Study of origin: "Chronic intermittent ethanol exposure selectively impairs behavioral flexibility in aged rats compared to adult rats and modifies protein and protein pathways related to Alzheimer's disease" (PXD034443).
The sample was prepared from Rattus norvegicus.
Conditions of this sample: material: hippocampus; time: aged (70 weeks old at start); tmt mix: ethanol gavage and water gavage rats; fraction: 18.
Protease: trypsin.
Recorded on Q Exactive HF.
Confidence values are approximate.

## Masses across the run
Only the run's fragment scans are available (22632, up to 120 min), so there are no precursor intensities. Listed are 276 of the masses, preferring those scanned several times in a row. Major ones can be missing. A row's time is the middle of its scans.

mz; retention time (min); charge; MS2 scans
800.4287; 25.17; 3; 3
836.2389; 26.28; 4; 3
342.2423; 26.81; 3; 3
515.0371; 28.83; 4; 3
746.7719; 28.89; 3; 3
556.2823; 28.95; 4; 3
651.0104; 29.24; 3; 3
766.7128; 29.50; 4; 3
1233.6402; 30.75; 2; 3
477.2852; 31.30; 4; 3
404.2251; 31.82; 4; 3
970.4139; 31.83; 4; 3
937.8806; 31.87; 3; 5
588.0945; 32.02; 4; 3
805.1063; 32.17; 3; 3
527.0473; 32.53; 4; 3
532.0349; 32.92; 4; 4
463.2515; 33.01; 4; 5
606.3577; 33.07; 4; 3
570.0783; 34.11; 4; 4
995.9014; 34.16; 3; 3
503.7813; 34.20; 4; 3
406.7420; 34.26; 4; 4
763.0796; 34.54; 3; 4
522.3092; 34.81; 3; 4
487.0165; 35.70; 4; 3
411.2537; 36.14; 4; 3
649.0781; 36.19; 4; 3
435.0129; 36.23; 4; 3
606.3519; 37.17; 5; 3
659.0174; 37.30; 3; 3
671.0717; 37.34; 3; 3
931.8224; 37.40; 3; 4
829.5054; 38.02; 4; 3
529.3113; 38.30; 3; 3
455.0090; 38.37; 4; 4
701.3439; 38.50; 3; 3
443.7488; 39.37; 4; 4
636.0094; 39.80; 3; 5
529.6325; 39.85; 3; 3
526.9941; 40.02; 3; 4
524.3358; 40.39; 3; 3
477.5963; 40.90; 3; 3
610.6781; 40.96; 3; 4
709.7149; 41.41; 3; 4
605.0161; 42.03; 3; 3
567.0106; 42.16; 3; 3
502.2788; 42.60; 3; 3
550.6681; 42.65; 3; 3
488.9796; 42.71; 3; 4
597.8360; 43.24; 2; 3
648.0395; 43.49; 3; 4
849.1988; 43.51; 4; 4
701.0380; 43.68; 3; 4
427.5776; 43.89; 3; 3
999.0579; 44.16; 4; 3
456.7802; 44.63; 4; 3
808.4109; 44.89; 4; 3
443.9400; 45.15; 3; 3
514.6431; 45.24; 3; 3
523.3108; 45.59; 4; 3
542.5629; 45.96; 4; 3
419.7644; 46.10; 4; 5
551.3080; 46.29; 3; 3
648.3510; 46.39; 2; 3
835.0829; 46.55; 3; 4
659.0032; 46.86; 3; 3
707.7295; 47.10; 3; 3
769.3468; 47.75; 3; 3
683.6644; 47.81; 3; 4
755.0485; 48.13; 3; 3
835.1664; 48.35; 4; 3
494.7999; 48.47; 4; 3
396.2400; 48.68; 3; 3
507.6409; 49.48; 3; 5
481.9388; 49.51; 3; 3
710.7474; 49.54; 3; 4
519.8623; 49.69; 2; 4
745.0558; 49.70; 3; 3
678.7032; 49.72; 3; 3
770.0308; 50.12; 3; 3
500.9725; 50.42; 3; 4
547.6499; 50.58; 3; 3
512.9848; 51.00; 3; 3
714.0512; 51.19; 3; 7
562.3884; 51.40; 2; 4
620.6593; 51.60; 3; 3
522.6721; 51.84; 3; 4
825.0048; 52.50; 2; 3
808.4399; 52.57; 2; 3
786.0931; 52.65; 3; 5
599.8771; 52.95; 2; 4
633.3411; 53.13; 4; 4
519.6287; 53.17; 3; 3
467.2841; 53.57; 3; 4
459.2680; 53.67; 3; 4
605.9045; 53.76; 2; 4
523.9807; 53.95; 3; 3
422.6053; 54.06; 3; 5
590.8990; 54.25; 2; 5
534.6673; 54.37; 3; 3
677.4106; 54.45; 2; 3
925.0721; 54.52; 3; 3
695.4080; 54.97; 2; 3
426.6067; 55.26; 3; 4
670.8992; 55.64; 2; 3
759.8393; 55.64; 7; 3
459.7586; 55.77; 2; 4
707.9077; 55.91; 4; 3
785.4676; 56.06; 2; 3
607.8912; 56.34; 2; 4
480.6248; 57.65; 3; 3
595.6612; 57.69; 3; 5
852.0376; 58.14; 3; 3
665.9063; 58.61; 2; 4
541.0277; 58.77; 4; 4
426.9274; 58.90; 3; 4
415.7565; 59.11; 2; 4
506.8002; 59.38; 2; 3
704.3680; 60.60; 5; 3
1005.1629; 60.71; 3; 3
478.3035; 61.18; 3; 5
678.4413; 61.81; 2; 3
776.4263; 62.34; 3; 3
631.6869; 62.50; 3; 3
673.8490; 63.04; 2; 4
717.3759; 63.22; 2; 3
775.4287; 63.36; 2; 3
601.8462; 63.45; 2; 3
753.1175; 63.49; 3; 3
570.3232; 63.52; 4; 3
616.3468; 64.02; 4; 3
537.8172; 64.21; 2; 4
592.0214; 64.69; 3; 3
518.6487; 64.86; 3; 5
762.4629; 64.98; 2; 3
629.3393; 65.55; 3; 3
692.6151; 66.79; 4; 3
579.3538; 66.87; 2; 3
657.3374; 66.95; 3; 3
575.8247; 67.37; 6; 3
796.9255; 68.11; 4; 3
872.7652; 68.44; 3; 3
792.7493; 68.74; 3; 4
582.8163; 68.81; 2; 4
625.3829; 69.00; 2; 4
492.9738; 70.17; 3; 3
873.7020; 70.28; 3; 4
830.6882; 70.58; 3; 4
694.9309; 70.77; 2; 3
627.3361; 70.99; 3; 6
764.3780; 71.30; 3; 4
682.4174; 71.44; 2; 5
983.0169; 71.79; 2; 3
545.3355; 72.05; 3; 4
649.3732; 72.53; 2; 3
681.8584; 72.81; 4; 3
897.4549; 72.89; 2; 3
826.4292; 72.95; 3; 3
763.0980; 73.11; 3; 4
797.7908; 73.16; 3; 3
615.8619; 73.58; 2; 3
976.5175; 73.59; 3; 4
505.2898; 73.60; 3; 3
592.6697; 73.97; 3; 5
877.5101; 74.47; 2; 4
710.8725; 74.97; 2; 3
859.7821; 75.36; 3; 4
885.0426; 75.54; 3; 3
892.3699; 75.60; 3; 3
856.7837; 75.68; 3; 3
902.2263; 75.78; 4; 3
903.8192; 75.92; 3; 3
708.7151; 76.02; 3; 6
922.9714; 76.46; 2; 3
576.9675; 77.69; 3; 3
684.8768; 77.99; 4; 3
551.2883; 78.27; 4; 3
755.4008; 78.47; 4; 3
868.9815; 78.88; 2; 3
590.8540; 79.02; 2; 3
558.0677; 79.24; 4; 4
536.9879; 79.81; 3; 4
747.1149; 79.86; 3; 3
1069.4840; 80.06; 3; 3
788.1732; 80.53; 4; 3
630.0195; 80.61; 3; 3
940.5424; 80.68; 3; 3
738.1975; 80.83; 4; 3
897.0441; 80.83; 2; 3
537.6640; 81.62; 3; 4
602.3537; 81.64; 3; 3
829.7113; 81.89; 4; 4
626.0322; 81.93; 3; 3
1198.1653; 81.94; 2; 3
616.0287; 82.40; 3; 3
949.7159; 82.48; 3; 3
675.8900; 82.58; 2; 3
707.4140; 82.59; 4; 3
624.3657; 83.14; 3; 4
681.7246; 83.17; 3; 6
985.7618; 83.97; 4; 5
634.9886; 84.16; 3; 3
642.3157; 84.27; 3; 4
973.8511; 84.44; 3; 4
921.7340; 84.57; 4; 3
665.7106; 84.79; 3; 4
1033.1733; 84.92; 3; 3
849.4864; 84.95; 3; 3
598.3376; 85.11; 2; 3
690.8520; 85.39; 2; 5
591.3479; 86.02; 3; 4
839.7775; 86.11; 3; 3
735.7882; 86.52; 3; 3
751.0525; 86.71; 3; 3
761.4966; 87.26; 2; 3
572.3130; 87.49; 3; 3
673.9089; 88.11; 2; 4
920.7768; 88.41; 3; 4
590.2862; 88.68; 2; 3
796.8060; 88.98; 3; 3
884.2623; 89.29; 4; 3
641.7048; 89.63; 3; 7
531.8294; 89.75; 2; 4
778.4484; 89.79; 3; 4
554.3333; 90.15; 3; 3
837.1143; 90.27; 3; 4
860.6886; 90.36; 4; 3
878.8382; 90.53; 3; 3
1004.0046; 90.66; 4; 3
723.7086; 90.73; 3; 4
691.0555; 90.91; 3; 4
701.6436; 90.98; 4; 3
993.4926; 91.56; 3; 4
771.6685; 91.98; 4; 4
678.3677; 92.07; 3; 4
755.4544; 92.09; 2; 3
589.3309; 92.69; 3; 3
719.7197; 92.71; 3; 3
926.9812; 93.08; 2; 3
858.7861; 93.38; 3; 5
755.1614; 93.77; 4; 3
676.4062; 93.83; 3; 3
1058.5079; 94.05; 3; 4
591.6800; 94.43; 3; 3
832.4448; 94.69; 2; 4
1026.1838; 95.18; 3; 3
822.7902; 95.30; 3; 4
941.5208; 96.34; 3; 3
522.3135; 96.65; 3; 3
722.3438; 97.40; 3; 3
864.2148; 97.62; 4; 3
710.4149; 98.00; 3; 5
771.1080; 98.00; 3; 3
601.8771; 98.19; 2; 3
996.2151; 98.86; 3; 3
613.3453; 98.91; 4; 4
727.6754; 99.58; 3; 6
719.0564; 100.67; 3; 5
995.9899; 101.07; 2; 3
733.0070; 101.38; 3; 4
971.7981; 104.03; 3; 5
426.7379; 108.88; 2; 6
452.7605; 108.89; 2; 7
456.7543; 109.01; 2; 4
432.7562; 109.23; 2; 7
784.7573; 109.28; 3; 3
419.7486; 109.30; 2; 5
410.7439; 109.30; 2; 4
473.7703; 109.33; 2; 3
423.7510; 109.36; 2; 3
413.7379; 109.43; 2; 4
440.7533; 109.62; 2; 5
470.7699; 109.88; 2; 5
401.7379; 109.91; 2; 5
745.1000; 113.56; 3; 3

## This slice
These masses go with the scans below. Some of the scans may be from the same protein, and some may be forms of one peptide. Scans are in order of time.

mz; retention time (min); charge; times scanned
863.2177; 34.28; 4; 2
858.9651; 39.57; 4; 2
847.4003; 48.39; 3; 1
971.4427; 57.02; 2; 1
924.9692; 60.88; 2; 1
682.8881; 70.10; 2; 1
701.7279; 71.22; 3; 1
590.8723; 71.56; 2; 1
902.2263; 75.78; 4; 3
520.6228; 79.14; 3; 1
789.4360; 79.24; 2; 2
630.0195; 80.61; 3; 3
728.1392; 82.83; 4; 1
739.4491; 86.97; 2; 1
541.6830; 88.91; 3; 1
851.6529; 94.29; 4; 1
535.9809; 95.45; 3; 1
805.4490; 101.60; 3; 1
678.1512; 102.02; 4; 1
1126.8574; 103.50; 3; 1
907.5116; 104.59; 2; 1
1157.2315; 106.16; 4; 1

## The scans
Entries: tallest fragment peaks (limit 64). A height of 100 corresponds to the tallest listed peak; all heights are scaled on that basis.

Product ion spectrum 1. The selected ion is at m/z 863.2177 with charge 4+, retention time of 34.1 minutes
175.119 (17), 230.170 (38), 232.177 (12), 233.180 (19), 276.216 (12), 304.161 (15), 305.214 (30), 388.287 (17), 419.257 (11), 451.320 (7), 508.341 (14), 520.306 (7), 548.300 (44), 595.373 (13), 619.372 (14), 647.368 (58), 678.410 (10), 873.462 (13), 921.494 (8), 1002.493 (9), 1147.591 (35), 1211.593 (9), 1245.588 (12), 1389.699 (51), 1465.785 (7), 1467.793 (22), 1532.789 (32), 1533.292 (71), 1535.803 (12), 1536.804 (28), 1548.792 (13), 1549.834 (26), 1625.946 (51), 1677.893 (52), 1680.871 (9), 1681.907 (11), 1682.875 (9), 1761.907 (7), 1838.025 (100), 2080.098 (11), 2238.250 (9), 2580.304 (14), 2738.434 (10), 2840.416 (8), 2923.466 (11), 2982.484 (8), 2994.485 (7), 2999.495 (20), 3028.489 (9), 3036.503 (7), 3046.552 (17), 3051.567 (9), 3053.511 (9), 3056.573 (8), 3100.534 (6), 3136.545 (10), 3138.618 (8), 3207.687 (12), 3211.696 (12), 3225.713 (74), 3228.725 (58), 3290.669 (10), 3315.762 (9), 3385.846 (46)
Call: [TMTpro]-NEVPEEQDQK[TMTpro]K[TMTpro]PENEM[Oxidation]SGK[TMTpro] isolated at M+1
Estimated confidence: probable
Not ruled out: [TMTpro]-NEVPEEQDQK[TMTpro]K[TMTpro]P[Oxidation]ENEMSGK[TMTpro] isolated at M+1 (unlikely)
The site of the modification is ambiguous.
Source protein: LIM and calponin homology domains 1 (Limch1, A0A8I5XVC5)
Assigned peaks for the leading candidate: 305.214 = tag ion, 419.257 = b1, 451.320 = y1, 508.341 = y2, 520.306 = a2, 548.300 = b2, 595.373 = y3, 619.372 = a3, 647.368 = b3, 678.410 = y4-64, 873.462 = b5, 921.494 = y6-64, 1147.591 = y8-64, 1211.593 = y8, 1245.588 = b8, 2238.250 = b11, 2923.466 = b17-18

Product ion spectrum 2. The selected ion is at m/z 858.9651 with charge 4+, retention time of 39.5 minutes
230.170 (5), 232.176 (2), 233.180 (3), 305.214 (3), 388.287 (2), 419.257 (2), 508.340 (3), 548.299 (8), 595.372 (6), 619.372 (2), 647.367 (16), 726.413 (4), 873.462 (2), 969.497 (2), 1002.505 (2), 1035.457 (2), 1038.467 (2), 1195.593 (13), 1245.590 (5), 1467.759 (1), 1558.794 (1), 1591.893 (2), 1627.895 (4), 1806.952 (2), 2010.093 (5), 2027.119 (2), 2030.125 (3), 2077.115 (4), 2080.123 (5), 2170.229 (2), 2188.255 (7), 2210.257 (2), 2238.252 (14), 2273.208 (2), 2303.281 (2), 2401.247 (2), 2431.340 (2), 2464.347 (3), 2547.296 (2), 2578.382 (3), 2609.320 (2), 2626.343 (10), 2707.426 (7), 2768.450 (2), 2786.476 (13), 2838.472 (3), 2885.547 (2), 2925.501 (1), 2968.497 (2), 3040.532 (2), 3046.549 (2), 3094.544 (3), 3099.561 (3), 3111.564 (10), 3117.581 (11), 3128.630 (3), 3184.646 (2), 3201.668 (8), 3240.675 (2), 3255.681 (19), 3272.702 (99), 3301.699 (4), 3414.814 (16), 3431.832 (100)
Call: [TMTpro]-NEVPEEQDQK[TMTpro]K[TMTpro]PENEMSGK[TMTpro]
Estimated confidence: confident
Not ruled out: none
Source protein: LIM and calponin homology domains 1 (Limch1, A0A8I5XVC5)
Assigned peaks: 305.214 = tag ion, 419.257 = b1, 508.340 = y2, 548.299 = b2, 595.372 = y3, 619.372 = a3, 647.367 = b3, 726.413 = y4, 873.462 = b5, 969.497 = y6, 1002.505 = b6, 1195.593 = y8, 1245.590 = b8, 1627.895 = y9, 2170.229 = y11-18, 2188.255 = y11, 2210.257 = a11, 2238.252 = b11, 2303.281 = y12, 2431.340 = y13, 2464.347 = b13, 2578.382 = b14, 2707.426 = b15, 2768.450 = y16-18, 2786.476 = y16, 2838.472 = b16, 2885.547 = y17, 2925.501 = b17

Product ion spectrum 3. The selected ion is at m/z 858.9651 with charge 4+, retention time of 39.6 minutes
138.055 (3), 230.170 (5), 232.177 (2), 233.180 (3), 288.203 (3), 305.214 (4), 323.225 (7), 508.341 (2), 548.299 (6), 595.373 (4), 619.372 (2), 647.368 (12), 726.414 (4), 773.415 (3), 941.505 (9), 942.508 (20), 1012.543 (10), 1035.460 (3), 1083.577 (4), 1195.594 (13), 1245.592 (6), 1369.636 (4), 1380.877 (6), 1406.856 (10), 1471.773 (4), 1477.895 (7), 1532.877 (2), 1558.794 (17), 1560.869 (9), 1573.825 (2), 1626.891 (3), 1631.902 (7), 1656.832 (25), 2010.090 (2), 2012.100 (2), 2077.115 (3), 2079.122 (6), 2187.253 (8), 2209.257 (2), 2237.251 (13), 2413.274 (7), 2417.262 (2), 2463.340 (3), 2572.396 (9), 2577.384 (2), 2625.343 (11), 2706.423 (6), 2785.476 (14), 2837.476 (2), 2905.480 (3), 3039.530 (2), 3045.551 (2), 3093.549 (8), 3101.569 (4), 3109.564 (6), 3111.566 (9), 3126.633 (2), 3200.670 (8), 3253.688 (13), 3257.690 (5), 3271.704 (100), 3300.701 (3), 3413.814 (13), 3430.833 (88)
The same precursor as scan 2 and at about the same time. The peaks in common include scan 2's b2, b3, b8, y2, y3, y4 and y8.
Call: [TMTpro]-NEVPEEQDQK[TMTpro]K[TMTpro]PENEMSGK[TMTpro]
Estimated confidence: probable
Not ruled out: none
Source protein: LIM and calponin homology domains 1 (Limch1, A0A8I5XVC5)
Assigned peaks: 305.214 = tag ion, 508.341 = y2, 548.299 = b2, 595.373 = y3, 619.372 = a3, 647.368 = b3, 726.414 = y4, 1195.594 = y8, 1245.592 = b8

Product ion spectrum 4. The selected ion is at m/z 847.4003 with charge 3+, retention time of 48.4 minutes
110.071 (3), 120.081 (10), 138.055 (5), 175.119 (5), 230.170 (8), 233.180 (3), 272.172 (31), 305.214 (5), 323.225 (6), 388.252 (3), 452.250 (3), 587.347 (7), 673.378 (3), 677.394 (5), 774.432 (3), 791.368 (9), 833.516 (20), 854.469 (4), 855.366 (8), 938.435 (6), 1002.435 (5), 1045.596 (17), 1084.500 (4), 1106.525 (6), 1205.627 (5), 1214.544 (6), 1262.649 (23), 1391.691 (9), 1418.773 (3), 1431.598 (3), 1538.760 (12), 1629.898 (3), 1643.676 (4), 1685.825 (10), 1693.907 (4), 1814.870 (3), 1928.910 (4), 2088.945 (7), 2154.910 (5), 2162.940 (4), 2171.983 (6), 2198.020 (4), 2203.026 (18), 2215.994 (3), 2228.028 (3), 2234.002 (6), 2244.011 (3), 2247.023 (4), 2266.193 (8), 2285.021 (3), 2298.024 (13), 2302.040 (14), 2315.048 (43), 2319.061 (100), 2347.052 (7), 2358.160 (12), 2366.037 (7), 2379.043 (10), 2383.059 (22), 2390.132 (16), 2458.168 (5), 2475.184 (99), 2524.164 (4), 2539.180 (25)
Call: [TMTpro]-M[Oxidation]C[Carbamidomethyl]NEFFEGC[Carbamidomethyl]PDK[TMTpro]EPR
Estimated confidence: confident
Not ruled out: none
Source protein: Protein S100-A4 (S100a4, P05942)
Assigned peaks: 120.081 = immonium F, 175.119 = y1, 272.172 = y2, 305.214 = tag ion, 452.250 = b1, 774.432 = int PDK[TMTpro]E, 791.368 = b4-64, 833.516 = y4, 855.366 = b4, 938.435 = b5-64, 1002.435 = b5, 1045.596 = y6, 1205.627 = y7, 1214.544 = b7-64, 1262.649 = y8, 1391.691 = y9, 1431.598 = b9-64, 1538.760 = y10, 1643.676 = b11-64, 1685.825 = y11, 1814.870 = y12, 1928.910 = y13, 2088.945 = y14

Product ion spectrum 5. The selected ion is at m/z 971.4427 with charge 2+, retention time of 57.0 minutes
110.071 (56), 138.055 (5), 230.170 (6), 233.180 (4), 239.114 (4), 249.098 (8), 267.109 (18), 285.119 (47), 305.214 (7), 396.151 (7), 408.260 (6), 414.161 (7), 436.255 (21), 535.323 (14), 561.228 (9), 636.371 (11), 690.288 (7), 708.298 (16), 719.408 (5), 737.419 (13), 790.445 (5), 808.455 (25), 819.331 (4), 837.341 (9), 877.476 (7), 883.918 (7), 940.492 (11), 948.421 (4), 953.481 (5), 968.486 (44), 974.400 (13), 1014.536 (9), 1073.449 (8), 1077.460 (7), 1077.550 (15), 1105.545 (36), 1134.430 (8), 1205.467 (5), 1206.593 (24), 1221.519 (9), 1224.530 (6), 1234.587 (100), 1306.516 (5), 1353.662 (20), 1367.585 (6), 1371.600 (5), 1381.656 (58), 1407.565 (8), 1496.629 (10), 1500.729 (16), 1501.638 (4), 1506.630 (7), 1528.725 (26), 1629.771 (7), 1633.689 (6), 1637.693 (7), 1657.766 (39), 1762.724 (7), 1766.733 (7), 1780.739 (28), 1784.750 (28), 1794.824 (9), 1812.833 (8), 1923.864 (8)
Call: [TMTpro]-MVTTAC[Carbamidomethyl]HEFFEHE
Estimated confidence: confident
Not ruled out: none
Source protein: Protein S100-B (S100b, P04631)
Assigned peaks: 110.071 = immonium H, 267.109 = y2-18, 285.119 = y2, 305.214 = tag ion, 396.151 = y3-18, 408.260 = a1, 414.161 = y3, 436.255 = b1, 535.323 = b2, 561.228 = y4, 636.371 = b3, 690.288 = y5-18, 708.298 = y5, 719.408 = b4-18, 737.419 = b4, 790.445 = b5-18, 808.455 = b5, 819.331 = y6-18, 837.341 = y6, 940.492 = a6, 968.486 = b6, 974.400 = y7, 1077.550 = a7, 1105.545 = b7, 1134.430 = y8, 1205.467 = y9, 1206.593 = a8, 1234.587 = b8, 1306.516 = y10, 1353.662 = a9, 1381.656 = b9, 1407.565 = y11, 1500.729 = a10, 1506.630 = y12, 1528.725 = b10, 1629.771 = a11, 1657.766 = b11, 1794.824 = b12

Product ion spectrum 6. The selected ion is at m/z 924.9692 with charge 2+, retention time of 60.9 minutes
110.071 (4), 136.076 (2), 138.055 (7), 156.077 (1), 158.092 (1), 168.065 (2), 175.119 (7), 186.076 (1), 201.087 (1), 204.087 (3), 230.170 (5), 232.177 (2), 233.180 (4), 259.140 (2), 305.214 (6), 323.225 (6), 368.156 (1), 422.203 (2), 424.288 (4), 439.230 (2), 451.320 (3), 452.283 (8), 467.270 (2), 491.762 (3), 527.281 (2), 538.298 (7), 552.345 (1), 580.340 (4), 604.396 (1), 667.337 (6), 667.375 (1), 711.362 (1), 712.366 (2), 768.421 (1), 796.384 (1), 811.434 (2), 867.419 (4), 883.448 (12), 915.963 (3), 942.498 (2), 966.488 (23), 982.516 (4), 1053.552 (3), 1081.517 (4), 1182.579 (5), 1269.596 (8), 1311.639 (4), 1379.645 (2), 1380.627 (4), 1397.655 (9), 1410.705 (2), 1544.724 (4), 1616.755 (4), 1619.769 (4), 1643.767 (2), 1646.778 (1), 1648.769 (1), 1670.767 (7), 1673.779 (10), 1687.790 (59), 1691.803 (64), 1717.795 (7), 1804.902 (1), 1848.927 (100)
Call: [TMTpro]-FQSTDVAEEVYTR
Estimated confidence: confident
Not ruled out: none
Source protein: Guanine deaminase (Gda, Q9WTT6)
Assigned peaks: 136.076 = immonium Y, 158.092 = y1-17, 175.119 = y1, 259.140 = y2-17, 305.214 = tag ion, 422.203 = y3-17, 424.288 = a1, 439.230 = y3, 452.283 = b1, 538.298 = y4, 552.345 = a2, 580.340 = b2, 667.337 = y5, 667.375 = b3, 768.421 = b4, 796.384 = y6, 867.419 = y7, 883.448 = b5, 915.963 = p-18^2, 966.488 = y8, 982.516 = b6, 1053.552 = b7, 1081.517 = y9, 1269.596 = y11, 1311.639 = b9, 1379.645 = y12-18, 1380.627 = y12-17, 1397.655 = y12, 1410.705 = b10, 1848.927 = p

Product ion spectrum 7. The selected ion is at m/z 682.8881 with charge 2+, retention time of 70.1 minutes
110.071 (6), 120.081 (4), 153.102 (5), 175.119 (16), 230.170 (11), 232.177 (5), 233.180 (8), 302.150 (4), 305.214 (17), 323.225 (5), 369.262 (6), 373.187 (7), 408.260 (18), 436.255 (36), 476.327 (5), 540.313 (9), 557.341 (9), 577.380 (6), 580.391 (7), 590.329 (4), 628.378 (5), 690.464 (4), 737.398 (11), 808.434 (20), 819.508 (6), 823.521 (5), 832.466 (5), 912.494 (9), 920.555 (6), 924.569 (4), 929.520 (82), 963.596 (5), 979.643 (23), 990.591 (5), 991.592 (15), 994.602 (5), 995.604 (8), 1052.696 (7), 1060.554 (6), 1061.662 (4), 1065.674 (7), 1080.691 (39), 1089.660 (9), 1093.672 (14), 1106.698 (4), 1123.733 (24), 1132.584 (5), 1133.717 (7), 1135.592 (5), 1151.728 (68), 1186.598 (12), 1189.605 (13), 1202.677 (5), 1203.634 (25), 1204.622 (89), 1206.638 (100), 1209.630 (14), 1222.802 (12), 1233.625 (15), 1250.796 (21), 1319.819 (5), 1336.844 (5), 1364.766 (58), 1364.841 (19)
Call: [TMTpro]-MPGFAPLTAR
Estimated confidence: confident
Not ruled out: none
Source protein: Tubulin beta-3 chain (Tubb3, Q4QRB4)
Assigned peaks: 120.081 = immonium F, 175.119 = y1, 302.150 = int PGF, 305.214 = tag ion, 373.187 = int PGFA, 408.260 = a1, 436.255 = b1, 540.313 = y5-17, 557.341 = y5, 590.329 = b3, 628.378 = y6, 737.398 = b4, 808.434 = b5, 832.466 = y8, 912.494 = y9-17, 929.520 = y9, 1364.766 = p

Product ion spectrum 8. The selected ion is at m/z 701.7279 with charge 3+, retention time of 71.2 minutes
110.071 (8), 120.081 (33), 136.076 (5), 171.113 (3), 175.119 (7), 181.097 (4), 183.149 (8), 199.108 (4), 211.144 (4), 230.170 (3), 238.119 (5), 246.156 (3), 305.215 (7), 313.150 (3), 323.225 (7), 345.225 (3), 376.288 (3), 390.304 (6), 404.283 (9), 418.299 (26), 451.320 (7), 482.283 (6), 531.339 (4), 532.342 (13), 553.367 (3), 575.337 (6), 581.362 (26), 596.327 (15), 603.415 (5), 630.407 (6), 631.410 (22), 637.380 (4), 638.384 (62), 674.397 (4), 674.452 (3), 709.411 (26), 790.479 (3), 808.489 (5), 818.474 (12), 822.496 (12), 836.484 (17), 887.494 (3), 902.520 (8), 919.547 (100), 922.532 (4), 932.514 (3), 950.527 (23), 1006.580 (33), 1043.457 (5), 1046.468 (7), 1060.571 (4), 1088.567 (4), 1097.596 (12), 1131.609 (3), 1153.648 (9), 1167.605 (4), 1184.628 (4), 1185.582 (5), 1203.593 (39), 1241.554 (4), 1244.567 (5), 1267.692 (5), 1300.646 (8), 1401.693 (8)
Call: [TMTpro]-LYGPTNFSPIINHVAR
Estimated confidence: confident
Not ruled out: none
Source protein: Copine 3 (Cpne3, D3ZLA3)
Assigned peaks: 110.071 = immonium H, 120.081 = immonium F, 136.076 = immonium Y, 171.113 = int VA, 175.119 = y1, 181.097 = int PT-18, 183.149 = int PI-28, 199.108 = int PT, 211.144 = int PI, 246.156 = y2, 305.215 = tag ion, 313.150 = int PTN, 345.225 = y3, 390.304 = a1, 418.299 = b1, 482.283 = y4, 553.367 = a2, 581.362 = b2, 596.327 = y5, 638.384 = b3, 674.397 = int PIINHV, 709.411 = y6, 808.489 = a5, 818.474 = b5-18, 822.496 = y7, 836.484 = b5, 902.520 = y8-17, 919.547 = y8, 922.532 = a6, 932.514 = b6-18, 950.527 = b6, 1006.580 = y9, 1097.596 = b7, 1153.648 = y10, 1167.605 = b8-17, 1184.628 = b8, 1267.692 = y11

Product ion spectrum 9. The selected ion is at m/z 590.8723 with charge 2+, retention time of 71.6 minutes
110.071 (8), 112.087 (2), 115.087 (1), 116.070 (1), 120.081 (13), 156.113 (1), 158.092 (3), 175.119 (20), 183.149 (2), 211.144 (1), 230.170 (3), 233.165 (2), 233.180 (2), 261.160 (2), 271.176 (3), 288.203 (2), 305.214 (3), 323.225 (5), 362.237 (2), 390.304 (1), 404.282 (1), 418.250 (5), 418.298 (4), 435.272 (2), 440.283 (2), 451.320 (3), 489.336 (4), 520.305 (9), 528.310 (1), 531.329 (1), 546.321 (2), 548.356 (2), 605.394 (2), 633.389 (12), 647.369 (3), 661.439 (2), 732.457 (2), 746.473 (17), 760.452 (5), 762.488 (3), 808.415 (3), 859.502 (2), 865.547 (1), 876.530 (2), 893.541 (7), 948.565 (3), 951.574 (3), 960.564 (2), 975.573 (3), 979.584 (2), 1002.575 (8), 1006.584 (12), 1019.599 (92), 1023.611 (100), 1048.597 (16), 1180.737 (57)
Call: [TMTpro]-NTILFLR
Estimated confidence: probable
Not ruled out: [TMTpro]-NTLIFIR (unlikely)
These differ only by I and L, which have the same mass.
Source protein: LIM and calponin homology domains 1 (Limch1, A0A8I5XVC5)
Assigned peaks for the leading candidate: 112.087 = immonium R-17, 120.081 = immonium F, 158.092 = y1-17, 175.119 = y1, 271.176 = y2-17, 288.203 = y2, 305.214 = tag ion, 418.250 = y3-17, 435.272 = y3, 520.305 = b2, 531.329 = y4-17, 548.356 = y4, 605.394 = a3, 633.389 = b3, 661.439 = y5, 746.473 = b4, 762.488 = y6, 865.547 = a5, 893.541 = b5, 1180.737 = p

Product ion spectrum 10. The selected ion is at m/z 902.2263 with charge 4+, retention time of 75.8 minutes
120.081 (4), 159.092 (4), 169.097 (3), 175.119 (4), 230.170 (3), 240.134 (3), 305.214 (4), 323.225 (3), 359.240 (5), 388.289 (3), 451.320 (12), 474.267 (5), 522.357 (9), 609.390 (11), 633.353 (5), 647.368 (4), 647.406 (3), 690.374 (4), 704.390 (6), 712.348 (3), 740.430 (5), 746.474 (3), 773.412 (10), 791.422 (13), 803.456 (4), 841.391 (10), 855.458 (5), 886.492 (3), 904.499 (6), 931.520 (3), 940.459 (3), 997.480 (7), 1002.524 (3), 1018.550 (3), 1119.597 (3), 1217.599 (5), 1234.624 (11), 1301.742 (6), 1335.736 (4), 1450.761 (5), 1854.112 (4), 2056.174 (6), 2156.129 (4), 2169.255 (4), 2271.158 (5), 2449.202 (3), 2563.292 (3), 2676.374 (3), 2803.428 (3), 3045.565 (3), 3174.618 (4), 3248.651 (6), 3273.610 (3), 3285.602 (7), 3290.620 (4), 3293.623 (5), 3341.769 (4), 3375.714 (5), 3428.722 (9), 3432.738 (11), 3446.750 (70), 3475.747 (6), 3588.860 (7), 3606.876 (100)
Call: [TMTpro]-QEQLQLINNQLREEDDK[TMTpro]WQDDLAR
Estimated confidence: probable
Not ruled out: none
Source protein: LIM and calponin homology domains 1 (Limch1, A0A8I5XVC5)
Assigned peaks: 159.092 = immonium W, 175.119 = y1, 305.214 = tag ion, 359.240 = y3, 474.267 = y4, 690.374 = b3, 803.456 = b4, 931.520 = b5, 1335.736 = y8, 1450.761 = y9, 2156.129 = b15, 2271.158 = b16, 2449.202 = y17, 2803.428 = y20

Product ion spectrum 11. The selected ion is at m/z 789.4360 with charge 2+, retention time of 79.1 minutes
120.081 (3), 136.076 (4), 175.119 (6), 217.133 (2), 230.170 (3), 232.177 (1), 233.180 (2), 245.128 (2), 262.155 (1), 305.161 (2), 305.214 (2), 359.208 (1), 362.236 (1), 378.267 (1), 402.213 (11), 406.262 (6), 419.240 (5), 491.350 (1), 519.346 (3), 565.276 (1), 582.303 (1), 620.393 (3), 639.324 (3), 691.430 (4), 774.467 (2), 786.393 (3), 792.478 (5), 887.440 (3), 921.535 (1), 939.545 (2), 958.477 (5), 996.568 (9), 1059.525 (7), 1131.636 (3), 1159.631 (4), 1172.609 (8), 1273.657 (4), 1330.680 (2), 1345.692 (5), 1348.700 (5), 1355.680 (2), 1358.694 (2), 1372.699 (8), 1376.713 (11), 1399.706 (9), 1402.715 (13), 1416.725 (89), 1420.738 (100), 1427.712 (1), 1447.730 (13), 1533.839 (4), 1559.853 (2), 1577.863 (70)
Call: [TMTpro]-TITATFGYPFR
Estimated confidence: confident
Not ruled out: none
Source protein: Synaptophysin-like protein, isoform CRA_b (Sypl, A6HB72)
Assigned peaks: 120.081 = immonium F, 136.076 = immonium Y, 175.119 = y1, 305.161 = y2-17, 305.214 = tag ion, 378.267 = a1, 402.213 = y3-17, 406.262 = b1, 419.240 = y3, 491.350 = a2, 519.346 = b2, 565.276 = y4-17, 582.303 = y4, 620.393 = b3, 639.324 = y5, 691.430 = b4, 774.467 = b5-18, 786.393 = y6, 792.478 = b5, 887.440 = y7, 921.535 = b6-18, 939.545 = b6, 958.477 = y8, 996.568 = b7, 1059.525 = y9, 1131.636 = a8, 1159.631 = b8, 1172.609 = y10, 1577.863 = p

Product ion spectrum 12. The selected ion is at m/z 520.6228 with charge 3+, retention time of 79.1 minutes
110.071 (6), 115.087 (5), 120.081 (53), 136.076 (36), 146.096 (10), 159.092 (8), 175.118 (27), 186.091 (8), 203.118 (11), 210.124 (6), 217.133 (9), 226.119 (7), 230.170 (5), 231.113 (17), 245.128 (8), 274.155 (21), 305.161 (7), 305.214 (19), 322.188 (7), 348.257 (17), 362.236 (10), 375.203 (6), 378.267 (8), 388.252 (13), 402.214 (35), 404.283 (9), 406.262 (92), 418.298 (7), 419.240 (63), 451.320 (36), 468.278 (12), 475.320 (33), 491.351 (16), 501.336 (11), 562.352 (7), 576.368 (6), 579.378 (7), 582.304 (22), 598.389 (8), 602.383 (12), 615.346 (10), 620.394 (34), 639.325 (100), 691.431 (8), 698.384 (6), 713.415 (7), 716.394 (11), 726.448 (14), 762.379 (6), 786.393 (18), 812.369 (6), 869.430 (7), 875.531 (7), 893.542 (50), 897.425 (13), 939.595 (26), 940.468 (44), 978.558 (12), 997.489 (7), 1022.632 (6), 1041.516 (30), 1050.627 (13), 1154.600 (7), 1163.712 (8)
Relative to scan 11, this peptide measures about 18.01 Da lighter. Shared peaks include that scan's b1, b3, b4, y1, y3, y4, y5 and y6. Shifted by that mass: scan 11's b7 to 978.558, y7 to 869.430, y8 to 940.468, y9 to 1041.516, y10 to 1154.600.
Call: [TMTpro]-TITAT[Dehydrated]FGYPFR
Estimated confidence: probable
Not ruled out: none
Source protein: Synaptophysin-like protein, isoform CRA_b (Sypl, A6HB72)
Assigned peaks: 120.081 = immonium F, 136.076 = immonium Y, 175.118 = y1, 203.118 = int T[Dehydrated]F-28, 210.124 = y3^2, 217.133 = int PF-28, 231.113 = int T[Dehydrated]F, 245.128 = int PF, 305.161 = y2-17, 305.214 = tag ion, 322.188 = y2, 378.267 = a1, 402.214 = y3-17, 406.262 = b1, 419.240 = y3, 491.351 = a2, 501.336 = b2-18, 582.304 = y4, 602.383 = b3-18, 620.394 = b3, 639.325 = y5, 691.431 = b4, 786.393 = y6, 869.430 = y7, 940.468 = y8, 978.558 = b7, 1041.516 = y9, 1154.600 = y10

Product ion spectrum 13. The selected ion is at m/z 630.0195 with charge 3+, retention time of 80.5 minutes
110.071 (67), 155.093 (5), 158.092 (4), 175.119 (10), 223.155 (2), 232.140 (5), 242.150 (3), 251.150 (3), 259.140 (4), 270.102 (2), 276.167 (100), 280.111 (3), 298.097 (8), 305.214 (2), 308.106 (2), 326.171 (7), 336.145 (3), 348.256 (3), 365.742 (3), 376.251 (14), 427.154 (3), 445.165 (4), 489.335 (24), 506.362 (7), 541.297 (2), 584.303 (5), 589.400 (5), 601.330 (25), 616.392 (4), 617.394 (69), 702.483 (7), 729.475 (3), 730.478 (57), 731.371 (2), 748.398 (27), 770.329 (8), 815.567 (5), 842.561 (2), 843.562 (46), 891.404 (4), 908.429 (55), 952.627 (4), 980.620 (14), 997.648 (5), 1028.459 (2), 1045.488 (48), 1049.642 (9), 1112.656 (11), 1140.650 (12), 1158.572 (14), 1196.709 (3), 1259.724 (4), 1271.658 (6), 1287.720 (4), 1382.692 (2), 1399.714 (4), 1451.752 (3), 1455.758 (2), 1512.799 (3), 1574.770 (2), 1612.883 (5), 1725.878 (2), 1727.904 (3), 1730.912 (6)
Call: [TMTpro]-ALQLLHC[Carbamidomethyl]FPLDTR
Estimated confidence: confident
Not ruled out: none
Source protein: Ubiquitin-like modifier activating enzyme 6 (Uba6, A0ABK0LTY5)
Assigned peaks: 110.071 = immonium H, 158.092 = y1-17, 175.119 = y1, 223.155 = int LH-28, 242.150 = int LQ, 251.150 = int LH, 259.140 = y2-17, 270.102 = int HC[Carbamidomethyl]-28, 276.167 = y2, 280.111 = int C[Carbamidomethyl]F-28, 298.097 = int HC[Carbamidomethyl], 305.214 = tag ion, 308.106 = int C[Carbamidomethyl]F, 326.171 = int PLD, 348.256 = a1, 376.251 = b1, 445.165 = int HC[Carbamidomethyl]F, 489.335 = b2, 584.303 = y5-17, 589.400 = a3, 601.330 = y5, 617.394 = b3, 702.483 = a4, 730.478 = b4, 731.371 = y6-17, 748.398 = y6, 815.567 = a5, 843.562 = b5, 891.404 = y7-17, 908.429 = y7, 952.627 = a6, 980.620 = b6, 1028.459 = y8-17, 1045.488 = y8, 1112.656 = a7, 1140.650 = b7, 1158.572 = y9, 1259.724 = a8, 1271.658 = y10, 1287.720 = b8, 1382.692 = y11-17, 1399.714 = y11, 1512.799 = y12, 1612.883 = b11

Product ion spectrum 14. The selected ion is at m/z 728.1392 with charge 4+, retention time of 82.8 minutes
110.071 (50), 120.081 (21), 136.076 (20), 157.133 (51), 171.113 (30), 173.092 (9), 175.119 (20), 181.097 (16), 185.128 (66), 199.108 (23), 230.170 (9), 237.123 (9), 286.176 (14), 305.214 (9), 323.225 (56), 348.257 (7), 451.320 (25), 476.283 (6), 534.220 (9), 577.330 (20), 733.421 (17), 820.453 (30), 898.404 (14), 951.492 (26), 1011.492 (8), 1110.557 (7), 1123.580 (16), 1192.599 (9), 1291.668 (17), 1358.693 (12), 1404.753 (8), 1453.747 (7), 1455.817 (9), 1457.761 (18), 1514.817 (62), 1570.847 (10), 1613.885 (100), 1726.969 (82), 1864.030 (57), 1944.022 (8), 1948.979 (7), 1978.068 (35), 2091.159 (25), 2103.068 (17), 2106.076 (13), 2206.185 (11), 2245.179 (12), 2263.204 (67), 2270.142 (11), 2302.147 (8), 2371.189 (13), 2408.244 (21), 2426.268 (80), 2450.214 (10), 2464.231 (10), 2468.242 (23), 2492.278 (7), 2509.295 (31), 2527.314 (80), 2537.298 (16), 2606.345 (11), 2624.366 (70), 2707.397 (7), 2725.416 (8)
Call: [TMTpro]-LATPTYGDLNHLVSATMSGVTTSLR
Estimated confidence: probable
Not ruled out: none
Source protein: Tubulin beta-3 chain (Tubb3, Q4QRB4)
Assigned peaks: 110.071 = immonium H, 136.076 = immonium Y, 175.119 = y1, 305.214 = tag ion, 476.283 = y4, 577.330 = y5, 733.421 = y7, 820.453 = y8, 951.492 = y9, 1192.599 = y12-18, 1291.668 = y13-18, 1404.753 = y14-18, 2302.147 = y22-18

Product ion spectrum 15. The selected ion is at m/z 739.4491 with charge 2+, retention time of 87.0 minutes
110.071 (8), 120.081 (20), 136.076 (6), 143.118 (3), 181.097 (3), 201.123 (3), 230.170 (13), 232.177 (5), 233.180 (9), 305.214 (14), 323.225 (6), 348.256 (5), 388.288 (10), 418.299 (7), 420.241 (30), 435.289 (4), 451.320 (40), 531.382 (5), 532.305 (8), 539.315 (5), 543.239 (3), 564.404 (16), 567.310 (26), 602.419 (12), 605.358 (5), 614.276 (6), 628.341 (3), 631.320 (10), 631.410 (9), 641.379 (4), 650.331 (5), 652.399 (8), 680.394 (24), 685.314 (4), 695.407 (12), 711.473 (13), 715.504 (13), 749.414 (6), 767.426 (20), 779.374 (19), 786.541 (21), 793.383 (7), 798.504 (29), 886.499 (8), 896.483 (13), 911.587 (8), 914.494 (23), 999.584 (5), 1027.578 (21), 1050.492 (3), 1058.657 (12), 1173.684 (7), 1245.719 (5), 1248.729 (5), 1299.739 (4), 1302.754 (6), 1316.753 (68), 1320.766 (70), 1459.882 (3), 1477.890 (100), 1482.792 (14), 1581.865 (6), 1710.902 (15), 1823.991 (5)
Call: [TMTpro]-DFISFIK[TMTpro]
Estimated confidence: confident
Not ruled out: none
Source protein: Glutamate receptor ionotropic, NMDA 2A (Grin2a, Q00959)
Assigned peaks: 120.081 = immonium F, 305.214 = tag ion, 420.241 = b1, 451.320 = y1, 539.315 = a2, 564.404 = y2, 567.310 = b2, 652.399 = a3, 680.394 = b3, 711.473 = y3, 749.414 = b4-18, 767.426 = b4, 798.504 = y4, 886.499 = a5, 896.483 = b5-18, 911.587 = y5, 914.494 = b5, 999.584 = a6, 1027.578 = b6, 1058.657 = y6, 1477.890 = p

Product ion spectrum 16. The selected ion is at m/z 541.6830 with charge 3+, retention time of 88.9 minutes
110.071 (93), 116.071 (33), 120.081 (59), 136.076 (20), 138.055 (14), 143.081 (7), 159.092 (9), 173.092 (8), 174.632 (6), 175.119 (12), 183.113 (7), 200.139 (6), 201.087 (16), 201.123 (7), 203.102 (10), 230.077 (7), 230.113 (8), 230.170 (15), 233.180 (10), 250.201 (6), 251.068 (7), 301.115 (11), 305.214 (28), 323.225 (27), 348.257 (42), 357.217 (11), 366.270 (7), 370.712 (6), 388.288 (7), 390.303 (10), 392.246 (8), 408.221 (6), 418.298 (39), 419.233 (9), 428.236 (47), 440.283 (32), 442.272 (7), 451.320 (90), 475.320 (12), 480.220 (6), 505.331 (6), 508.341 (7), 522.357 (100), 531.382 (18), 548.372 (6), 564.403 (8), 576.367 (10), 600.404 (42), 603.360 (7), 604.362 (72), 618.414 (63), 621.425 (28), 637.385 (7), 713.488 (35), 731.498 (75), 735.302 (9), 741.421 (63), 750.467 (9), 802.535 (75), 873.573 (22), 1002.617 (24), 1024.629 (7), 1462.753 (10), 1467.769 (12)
Call: [TMTpro]-ILSLAAEVAK[TMTpro]
Estimated confidence: confident
Not ruled out: none
Source protein: IQ calmodulin-binding motif-containing protein 1 (Iqcb1, A0A8I5ZLP5)
Assigned peaks: 143.081 = int AA, 173.092 = int AE-28, 183.113 = int LS-18, 201.087 = int AE, 201.123 = int LS, 305.214 = tag ion, 390.303 = a1, 418.298 = b1, 451.320 = y1, 505.331 = y2-17, 522.357 = y2, 531.382 = b2, 600.404 = b3-18, 618.414 = b3, 621.425 = y3, 713.488 = b4-18, 731.498 = b4, 750.467 = y4, 802.535 = b5, 873.573 = b6, 1002.617 = b7

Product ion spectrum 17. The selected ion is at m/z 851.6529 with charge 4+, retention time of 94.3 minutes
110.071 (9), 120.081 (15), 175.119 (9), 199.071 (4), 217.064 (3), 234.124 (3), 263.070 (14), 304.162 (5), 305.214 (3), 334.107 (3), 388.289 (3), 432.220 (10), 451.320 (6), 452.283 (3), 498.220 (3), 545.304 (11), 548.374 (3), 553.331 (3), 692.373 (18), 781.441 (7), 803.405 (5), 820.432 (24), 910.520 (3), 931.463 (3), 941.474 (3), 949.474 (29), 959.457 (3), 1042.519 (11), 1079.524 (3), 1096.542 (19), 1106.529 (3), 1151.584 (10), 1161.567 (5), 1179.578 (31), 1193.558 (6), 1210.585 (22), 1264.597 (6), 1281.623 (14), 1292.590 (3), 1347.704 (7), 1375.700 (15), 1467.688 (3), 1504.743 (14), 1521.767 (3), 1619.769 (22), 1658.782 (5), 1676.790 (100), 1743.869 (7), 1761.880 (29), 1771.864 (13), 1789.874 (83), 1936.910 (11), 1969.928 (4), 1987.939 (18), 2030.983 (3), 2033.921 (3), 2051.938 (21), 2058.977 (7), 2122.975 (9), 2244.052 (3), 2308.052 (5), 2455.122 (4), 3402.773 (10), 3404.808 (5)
Call: [TMTpro]-FTLDC[Carbamidomethyl]THPVEDGIM[Oxidation]DAANFEQFLQER
Estimated confidence: confident
Not ruled out: none
Source protein: Large ribosomal subunit protein eL22 (Rpl22, P47198)
Assigned peaks: 110.071 = immonium H, 120.081 = immonium F, 175.119 = y1, 263.070 = int M[Oxidation]D, 304.162 = y2, 305.214 = tag ion, 334.107 = int M[Oxidation]DA, 432.220 = y3, 452.283 = b1, 498.220 = int PVEDG, 545.304 = y4, 553.331 = b2, 692.373 = y5, 781.441 = b4, 803.405 = y6-17, 820.432 = y6, 931.463 = y7-18, 941.474 = b5, 949.474 = y7, 1042.519 = b6, 1079.524 = y8-17, 1096.542 = y8, 1151.584 = a7, 1161.567 = b7-18, 1179.578 = b7, 1193.558 = y9-17, 1210.585 = y9, 1264.597 = y10-17, 1281.623 = y10, 1292.590 = b20^2, 1347.704 = a9, 1375.700 = b9, 1467.688 = y12, 1504.743 = b10, 1619.769 = b11, 1658.782 = b12-18, 1676.790 = b12, 1761.880 = a13, 1771.864 = b13-18, 1789.874 = b13, 1936.910 = b14, 1987.939 = b15-64, 2033.921 = b15-18, 2051.938 = b15, 2058.977 = b16-64, 2122.975 = b16, 2244.052 = b18-64, 2308.052 = b18, 2455.122 = b19

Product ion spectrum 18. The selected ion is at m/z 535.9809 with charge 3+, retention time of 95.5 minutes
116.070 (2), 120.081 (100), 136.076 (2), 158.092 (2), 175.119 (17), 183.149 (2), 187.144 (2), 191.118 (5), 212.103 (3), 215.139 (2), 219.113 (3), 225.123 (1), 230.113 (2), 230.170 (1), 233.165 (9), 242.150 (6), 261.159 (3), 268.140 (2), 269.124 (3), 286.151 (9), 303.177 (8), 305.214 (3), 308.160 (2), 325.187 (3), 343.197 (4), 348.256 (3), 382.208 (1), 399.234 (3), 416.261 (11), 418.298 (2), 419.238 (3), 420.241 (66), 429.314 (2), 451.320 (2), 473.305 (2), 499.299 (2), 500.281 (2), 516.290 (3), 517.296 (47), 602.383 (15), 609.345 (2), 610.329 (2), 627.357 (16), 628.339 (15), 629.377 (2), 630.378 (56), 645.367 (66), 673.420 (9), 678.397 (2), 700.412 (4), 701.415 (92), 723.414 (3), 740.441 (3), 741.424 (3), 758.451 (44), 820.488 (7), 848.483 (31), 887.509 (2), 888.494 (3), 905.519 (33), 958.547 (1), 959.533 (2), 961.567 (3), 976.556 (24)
Call: [TMTpro]-DPLAFLQTLQR
Estimated confidence: confident
Not ruled out: none
Source protein: 25/26-hydroxycholesterol 7alpha-hydroxylase (Cyp7b1, A6IHA6)
Assigned peaks: 120.081 = immonium F, 158.092 = y1-17, 175.119 = y1, 187.144 = int TL-28, 191.118 = int AF-28, 212.103 = int QT-18, 215.139 = int TL, 219.113 = int AF, 230.113 = int QT, 233.165 = int FL-28, 242.150 = int LQ, 261.159 = int FL, 286.151 = y2-17, 303.177 = y2, 305.214 = tag ion, 325.187 = int LQT-18, 343.197 = int LQT, 399.234 = y3-17, 416.261 = y3, 420.241 = b1, 499.299 = y4-18, 500.281 = y4-17, 517.296 = b2, 602.383 = a3, 627.357 = y5-18, 628.339 = y5-17, 630.378 = b3, 645.367 = y5, 673.420 = a4, 701.415 = b4, 740.441 = y6-18, 741.424 = y6-17, 758.451 = y6, 820.488 = a5, 848.483 = b5, 887.509 = y7-18, 888.494 = y7-17, 905.519 = y7, 958.547 = y8-18, 959.533 = y8-17, 961.567 = b6, 976.556 = y8

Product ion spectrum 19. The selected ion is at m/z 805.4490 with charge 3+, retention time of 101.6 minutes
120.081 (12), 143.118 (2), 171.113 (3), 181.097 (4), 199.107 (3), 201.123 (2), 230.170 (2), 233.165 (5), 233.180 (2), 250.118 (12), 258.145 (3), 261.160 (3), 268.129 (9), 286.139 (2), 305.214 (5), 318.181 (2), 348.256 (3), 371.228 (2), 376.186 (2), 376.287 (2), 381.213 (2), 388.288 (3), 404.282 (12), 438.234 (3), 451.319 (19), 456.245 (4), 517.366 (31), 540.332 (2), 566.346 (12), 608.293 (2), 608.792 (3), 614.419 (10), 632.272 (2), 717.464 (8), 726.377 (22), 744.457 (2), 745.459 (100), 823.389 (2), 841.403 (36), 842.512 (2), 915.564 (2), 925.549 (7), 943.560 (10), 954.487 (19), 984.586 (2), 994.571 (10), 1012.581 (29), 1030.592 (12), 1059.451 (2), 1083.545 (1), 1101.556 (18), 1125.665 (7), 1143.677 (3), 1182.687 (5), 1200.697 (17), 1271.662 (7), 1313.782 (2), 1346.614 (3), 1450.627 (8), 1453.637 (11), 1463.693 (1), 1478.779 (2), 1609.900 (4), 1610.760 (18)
Call: [TMTpro]-VLPMPTSIGIFLDC[Carbamidomethyl]DK[TMTpro]
Estimated confidence: confident
Not ruled out: none
Source protein: RING-type E3 ubiquitin transferase (Trim36, F1LY63)
Assigned peaks: 120.081 = immonium F, 143.118 = int IG-28, 171.113 = int IG, 181.097 = int PT-18, 199.107 = int PT, 201.123 = int SI, 233.165 = int IF-28, 258.145 = int SIG, 261.160 = int IF, 268.129 = int PTS-18, 286.139 = int PTS, 305.214 = tag ion, 318.181 = int GIF, 371.228 = int SIGI, 376.186 = int FLD, 376.287 = a1, 404.282 = b1, 451.319 = y1, 456.245 = int PTSIG, 517.366 = b2, 566.346 = y2, 614.419 = b3, 717.464 = a4, 726.377 = y3, 745.459 = b4, 823.389 = y4-18, 841.403 = y4, 842.512 = b5, 915.564 = a6, 925.549 = b6-18, 943.560 = b6, 954.487 = y5, 1012.581 = b7-18, 1030.592 = b7, 1083.545 = y6-18, 1101.556 = y6, 1125.665 = b8-18, 1143.677 = b8, 1182.687 = b9-18, 1200.697 = b9, 1271.662 = y8, 1313.782 = b10

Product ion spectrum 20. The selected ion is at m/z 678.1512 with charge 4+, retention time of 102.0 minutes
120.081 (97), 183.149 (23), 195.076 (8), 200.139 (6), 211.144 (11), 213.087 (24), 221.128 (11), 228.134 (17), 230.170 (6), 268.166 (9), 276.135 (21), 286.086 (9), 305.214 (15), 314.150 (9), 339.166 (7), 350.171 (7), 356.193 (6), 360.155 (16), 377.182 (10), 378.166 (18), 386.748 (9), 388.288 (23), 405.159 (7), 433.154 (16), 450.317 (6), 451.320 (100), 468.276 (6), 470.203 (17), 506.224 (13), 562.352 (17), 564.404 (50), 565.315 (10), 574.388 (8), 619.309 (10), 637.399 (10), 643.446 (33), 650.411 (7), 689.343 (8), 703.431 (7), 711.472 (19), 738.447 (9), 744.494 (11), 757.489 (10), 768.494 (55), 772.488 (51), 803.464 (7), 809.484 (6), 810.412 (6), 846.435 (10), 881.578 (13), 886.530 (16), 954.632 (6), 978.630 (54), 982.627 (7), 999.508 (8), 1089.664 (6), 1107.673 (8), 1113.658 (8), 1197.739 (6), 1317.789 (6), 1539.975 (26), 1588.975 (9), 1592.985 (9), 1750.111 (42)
Call: [Acetyl]-STFQINLNPLK[TMTpro]EPLGFIK[TMTpro]
Estimated confidence: confident
Not ruled out: none
Source protein: Synaptophysin-like protein, isoform CRA_b (Sypl, A6HB72)
Assigned peaks: 120.081 = immonium F, 183.149 = int PL-28, 200.139 = int IN-28, 211.144 = int PL, 213.087 = b2-18, 228.134 = int IN, 268.166 = int PLG, 276.135 = int FQ, 305.214 = tag ion, 350.171 = a3, 356.193 = int QIN, 360.155 = b3-18, 377.182 = int TFQ, 378.166 = b3, 451.320 = y1, 506.224 = b4, 562.352 = int K[TMTpro]E, 564.404 = y2, 619.309 = b5, 643.446 = int PLK[TMTpro], 711.472 = y3, 757.489 = int NPLK[TMTpro], 768.494 = y4, 772.488 = int PLK[TMTpro]E, 846.435 = b7, 881.578 = y5, 978.630 = y6, 982.627 = int PLK[TMTpro]EPL, 1089.664 = y7-18, 1107.673 = y7, 1539.975 = y8, 1750.111 = y10

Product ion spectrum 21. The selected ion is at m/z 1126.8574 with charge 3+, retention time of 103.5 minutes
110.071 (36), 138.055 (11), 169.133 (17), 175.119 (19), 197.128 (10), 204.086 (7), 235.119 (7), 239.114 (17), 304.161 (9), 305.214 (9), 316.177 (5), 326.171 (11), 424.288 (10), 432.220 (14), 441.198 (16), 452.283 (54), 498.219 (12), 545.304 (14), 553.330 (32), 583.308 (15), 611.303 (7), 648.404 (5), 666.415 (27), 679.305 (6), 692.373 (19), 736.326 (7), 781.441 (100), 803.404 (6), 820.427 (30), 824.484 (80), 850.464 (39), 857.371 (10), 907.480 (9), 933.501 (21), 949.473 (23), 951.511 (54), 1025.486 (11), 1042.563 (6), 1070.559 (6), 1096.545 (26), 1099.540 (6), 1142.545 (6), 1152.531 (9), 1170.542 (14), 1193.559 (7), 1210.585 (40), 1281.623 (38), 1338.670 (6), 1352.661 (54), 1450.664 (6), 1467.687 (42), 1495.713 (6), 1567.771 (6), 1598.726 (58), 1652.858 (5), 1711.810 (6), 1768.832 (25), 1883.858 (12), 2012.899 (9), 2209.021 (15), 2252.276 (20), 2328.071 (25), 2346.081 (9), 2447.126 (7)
Against scan 17, this peptide measures about 25.03 Da lighter. The peaks in common include that scan's y4, y5, y6, y7, y8, y9, y10 and y12.
Call: [TMTpro]-FTLDC[Trioxidation]THPVEDGIMDAANFEQFLQER
Estimated confidence: probable
Not ruled out: none
Source protein: Large ribosomal subunit protein eL22 (Rpl22, P47198)
Assigned peaks: 110.071 = immonium H, 169.133 = int PV-28, 175.119 = y1, 197.128 = int PV, 235.119 = int HP, 239.114 = int TH, 304.161 = y2, 305.214 = tag ion, 326.171 = int PVE, 424.288 = a1, 432.220 = y3, 441.198 = int PVED, 452.283 = b1, 498.219 = int PVEDG, 545.304 = y4, 553.330 = b2, 611.303 = int PVEDGI, 648.404 = b3-18, 666.415 = b3, 692.373 = y5, 781.441 = b4, 803.404 = y6-17, 820.427 = y6, 949.473 = y7, 1096.545 = y8, 1142.545 = a7, 1152.531 = b7-18, 1170.542 = b7, 1193.559 = y9-17, 1210.585 = y9, 1281.623 = y10, 1352.661 = y11, 1450.664 = y12-17, 1467.687 = y12, 1495.713 = b10, 1598.726 = y13, 1711.810 = y14, 1768.832 = y15, 1883.858 = y16, 2012.899 = y17, 2209.021 = y19, 2328.071 = y20-18, 2346.081 = y20, 2447.126 = y21

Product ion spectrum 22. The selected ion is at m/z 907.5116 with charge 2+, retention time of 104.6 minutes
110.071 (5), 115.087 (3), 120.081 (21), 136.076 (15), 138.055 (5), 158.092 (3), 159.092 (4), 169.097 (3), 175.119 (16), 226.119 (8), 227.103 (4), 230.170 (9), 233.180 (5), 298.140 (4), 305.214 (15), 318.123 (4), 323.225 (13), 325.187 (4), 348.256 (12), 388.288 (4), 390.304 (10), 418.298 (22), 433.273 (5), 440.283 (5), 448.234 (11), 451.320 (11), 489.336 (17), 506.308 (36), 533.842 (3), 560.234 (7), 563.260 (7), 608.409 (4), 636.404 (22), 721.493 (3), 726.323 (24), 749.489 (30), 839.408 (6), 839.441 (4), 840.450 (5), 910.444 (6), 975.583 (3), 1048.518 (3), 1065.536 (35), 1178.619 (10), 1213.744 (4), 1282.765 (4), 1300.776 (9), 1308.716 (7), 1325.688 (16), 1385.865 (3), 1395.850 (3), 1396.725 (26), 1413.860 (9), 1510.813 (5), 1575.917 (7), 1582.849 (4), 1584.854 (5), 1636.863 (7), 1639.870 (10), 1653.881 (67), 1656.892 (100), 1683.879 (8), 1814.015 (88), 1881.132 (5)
Call: [TMTpro]-LAFLPEAFDFIAR
Estimated confidence: confident
Not ruled out: none
Source protein: Deaminated glutathione amidase (Nit1, Q7TQ94)
Assigned peaks: 120.081 = immonium F, 158.092 = y1-17, 175.119 = y1, 298.140 = int PEA, 305.214 = tag ion, 390.304 = a1, 418.298 = b1, 489.336 = b2, 506.308 = y4, 560.234 = int PEAFD, 608.409 = a3, 636.404 = b3, 721.493 = a4, 749.489 = b4, 839.441 = y7, 975.583 = b6, 1048.518 = y9-17, 1065.536 = y9, 1178.619 = y10, 1308.716 = b9, 1325.688 = y11, 1396.725 = y12, 1814.015 = p

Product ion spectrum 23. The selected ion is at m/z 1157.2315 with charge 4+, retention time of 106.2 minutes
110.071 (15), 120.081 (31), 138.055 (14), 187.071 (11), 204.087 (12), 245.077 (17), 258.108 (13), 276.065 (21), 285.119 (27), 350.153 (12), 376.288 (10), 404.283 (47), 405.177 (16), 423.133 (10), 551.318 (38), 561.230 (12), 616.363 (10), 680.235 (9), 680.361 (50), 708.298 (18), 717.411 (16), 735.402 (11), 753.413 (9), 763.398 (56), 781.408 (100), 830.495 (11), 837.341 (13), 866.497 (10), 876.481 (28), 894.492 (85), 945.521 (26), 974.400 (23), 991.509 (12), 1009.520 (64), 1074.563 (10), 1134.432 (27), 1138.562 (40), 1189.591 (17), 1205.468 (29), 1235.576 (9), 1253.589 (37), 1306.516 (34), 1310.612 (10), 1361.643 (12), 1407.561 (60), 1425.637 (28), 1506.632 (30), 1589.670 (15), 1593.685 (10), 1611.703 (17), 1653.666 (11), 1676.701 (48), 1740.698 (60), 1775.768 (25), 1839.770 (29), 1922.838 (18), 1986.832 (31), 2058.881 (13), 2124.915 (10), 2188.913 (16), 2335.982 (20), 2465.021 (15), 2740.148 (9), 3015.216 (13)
Against scan 5, the neutral mass is about 2684.03 Da heavier. Recurring here: scan 5's y5, y6, y7, y8, y9, y10, y11 and y12.
Call: [TMTpro]-VM[Oxidation]ETLDEDGDGEC[Carbamidomethyl]DFQEFMAFVSM[Oxidation]VTTAC[Carbamidomethyl]HEFFEHE
Estimated confidence: confident
Not ruled out: none
Source protein: Protein S100-B (S100b, P04631)
Assigned peaks: 110.071 = immonium H, 120.081 = immonium F, 187.071 = int GE, 245.077 = int DE, 258.108 = int QE, 276.065 = int C[Carbamidomethyl]D, 285.119 = y2, 350.153 = int FMA, 376.288 = a1, 404.283 = b1, 405.177 = int FQE, 423.133 = int C[Carbamidomethyl]DF, 551.318 = b2, 561.230 = y4, 616.363 = b3-64, 680.361 = b3, 708.298 = y5, 717.411 = b4-64, 753.413 = a4, 763.398 = b4-18, 781.408 = b4, 830.495 = b5-64, 837.341 = y6, 866.497 = a5, 876.481 = b5-18, 894.492 = b5, 945.521 = b6-64, 974.400 = y7, 991.509 = b6-18, 1009.520 = b6, 1074.563 = b7-64, 1134.432 = y8, 1138.562 = b7, 1189.591 = b8-64, 1205.468 = y9, 1235.576 = b8-18, 1253.589 = b8, 1306.516 = y10, 1310.612 = b9, 1361.643 = b10-64, 1407.561 = y11, 1425.637 = b10, 1506.632 = y12, 1589.670 = y13-64, 1593.685 = b12-18, 1611.703 = b12, 1653.666 = y13, 1676.701 = y14-64, 1740.698 = y14, 1775.768 = y15-64, 1839.770 = y15, 1922.838 = y16-64, 1986.832 = y16, 2124.915 = y18-64, 2188.913 = y18, 2335.982 = y19, 2465.021 = y20, 2740.148 = y22, 3015.216 = y24

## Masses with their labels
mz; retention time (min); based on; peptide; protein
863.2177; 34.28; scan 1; [TMTpro]-NEVPEEQDQK[TMTpro]K[TMTpro]PENEM[Oxidation]SGK[TMTpro] isolated at M+1 (site uncertain); Limch1
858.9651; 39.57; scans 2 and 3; [TMTpro]-NEVPEEQDQK[TMTpro]K[TMTpro]PENEMSGK[TMTpro]; Limch1
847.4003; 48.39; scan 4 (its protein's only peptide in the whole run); [TMTpro]-M[Oxidation]C[Carbamidomethyl]NEFFEGC[Carbamidomethyl]PDK[TMTpro]EPR; S100a4 (rests on one peptide)
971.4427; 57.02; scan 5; [TMTpro]-MVTTAC[Carbamidomethyl]HEFFEHE; S100b
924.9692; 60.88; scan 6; [TMTpro]-FQSTDVAEEVYTR; Gda
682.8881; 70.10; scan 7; [TMTpro]-MPGFAPLTAR; Tubb3
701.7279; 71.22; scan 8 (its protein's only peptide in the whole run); [TMTpro]-LYGPTNFSPIINHVAR; Cpne3 (rests on one peptide)
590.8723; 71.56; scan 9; [TMTpro]-NTILFLR; Limch1
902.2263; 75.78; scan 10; [TMTpro]-QEQLQLINNQLREEDDK[TMTpro]WQDDLAR; Limch1
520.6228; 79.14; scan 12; [TMTpro]-TITAT[Dehydrated]FGYPFR; Sypl
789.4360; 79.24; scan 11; [TMTpro]-TITATFGYPFR; Sypl
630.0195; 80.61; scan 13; [TMTpro]-ALQLLHC[Carbamidomethyl]FPLDTR; Uba6
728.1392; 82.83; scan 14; [TMTpro]-LATPTYGDLNHLVSATMSGVTTSLR; Tubb3
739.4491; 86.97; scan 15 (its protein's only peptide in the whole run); [TMTpro]-DFISFIK[TMTpro]; Grin2a (rests on one peptide)
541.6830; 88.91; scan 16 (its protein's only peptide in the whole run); [TMTpro]-ILSLAAEVAK[TMTpro]; Iqcb1 (rests on one peptide)
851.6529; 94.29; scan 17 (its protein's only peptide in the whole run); [TMTpro]-FTLDC[Carbamidomethyl]THPVEDGIM[Oxidation]DAANFEQFLQER; Rpl22 (rests on one peptide)
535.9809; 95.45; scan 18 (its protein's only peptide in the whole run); [TMTpro]-DPLAFLQTLQR; Cyp7b1 (rests on one peptide)
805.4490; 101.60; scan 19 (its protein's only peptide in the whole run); [TMTpro]-VLPMPTSIGIFLDC[Carbamidomethyl]DK[TMTpro]; Trim36 (rests on one peptide)
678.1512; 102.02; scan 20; [Acetyl]-STFQINLNPLK[TMTpro]EPLGFIK[TMTpro]; Sypl
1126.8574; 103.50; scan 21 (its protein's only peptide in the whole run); [TMTpro]-FTLDC[Trioxidation]THPVEDGIMDAANFEQFLQER; Rpl22 (rests on one peptide)
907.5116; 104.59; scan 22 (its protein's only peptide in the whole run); [TMTpro]-LAFLPEAFDFIAR; Nit1 (rests on one peptide)
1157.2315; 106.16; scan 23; [TMTpro]-VM[Oxidation]ETLDEDGDGEC[Carbamidomethyl]DFQEFMAFVSM[Oxidation]VTTAC[Carbamidomethyl]HEFFEHE; S100b

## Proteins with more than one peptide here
- Scans 1, 2, 3, 9 and 10: 3 peptides of LIM and calponin homology domains 1 (Limch1, A0A8I5XVC5). These scans cover residues 81-87, 797-820 and 1138-1156 of its 1561 residues.
- Scans 5 and 23: 2 peptides of Protein S100-B (S100b, P04631). These scans cover residues 57-92 of its 92 residues.
- Scans 7 and 14: 2 peptides of Tubulin beta-3 chain (Tubb3, Q4QRB4). These scans cover residues 217-241 and 267-276 of its 450 residues.
- Scans 11, 12 and 20: 2 peptides of Synaptophysin-like protein, isoform CRA_b (Sypl, A6HB72). These scans cover residues 2-19 and 55-65 of its 214 residues.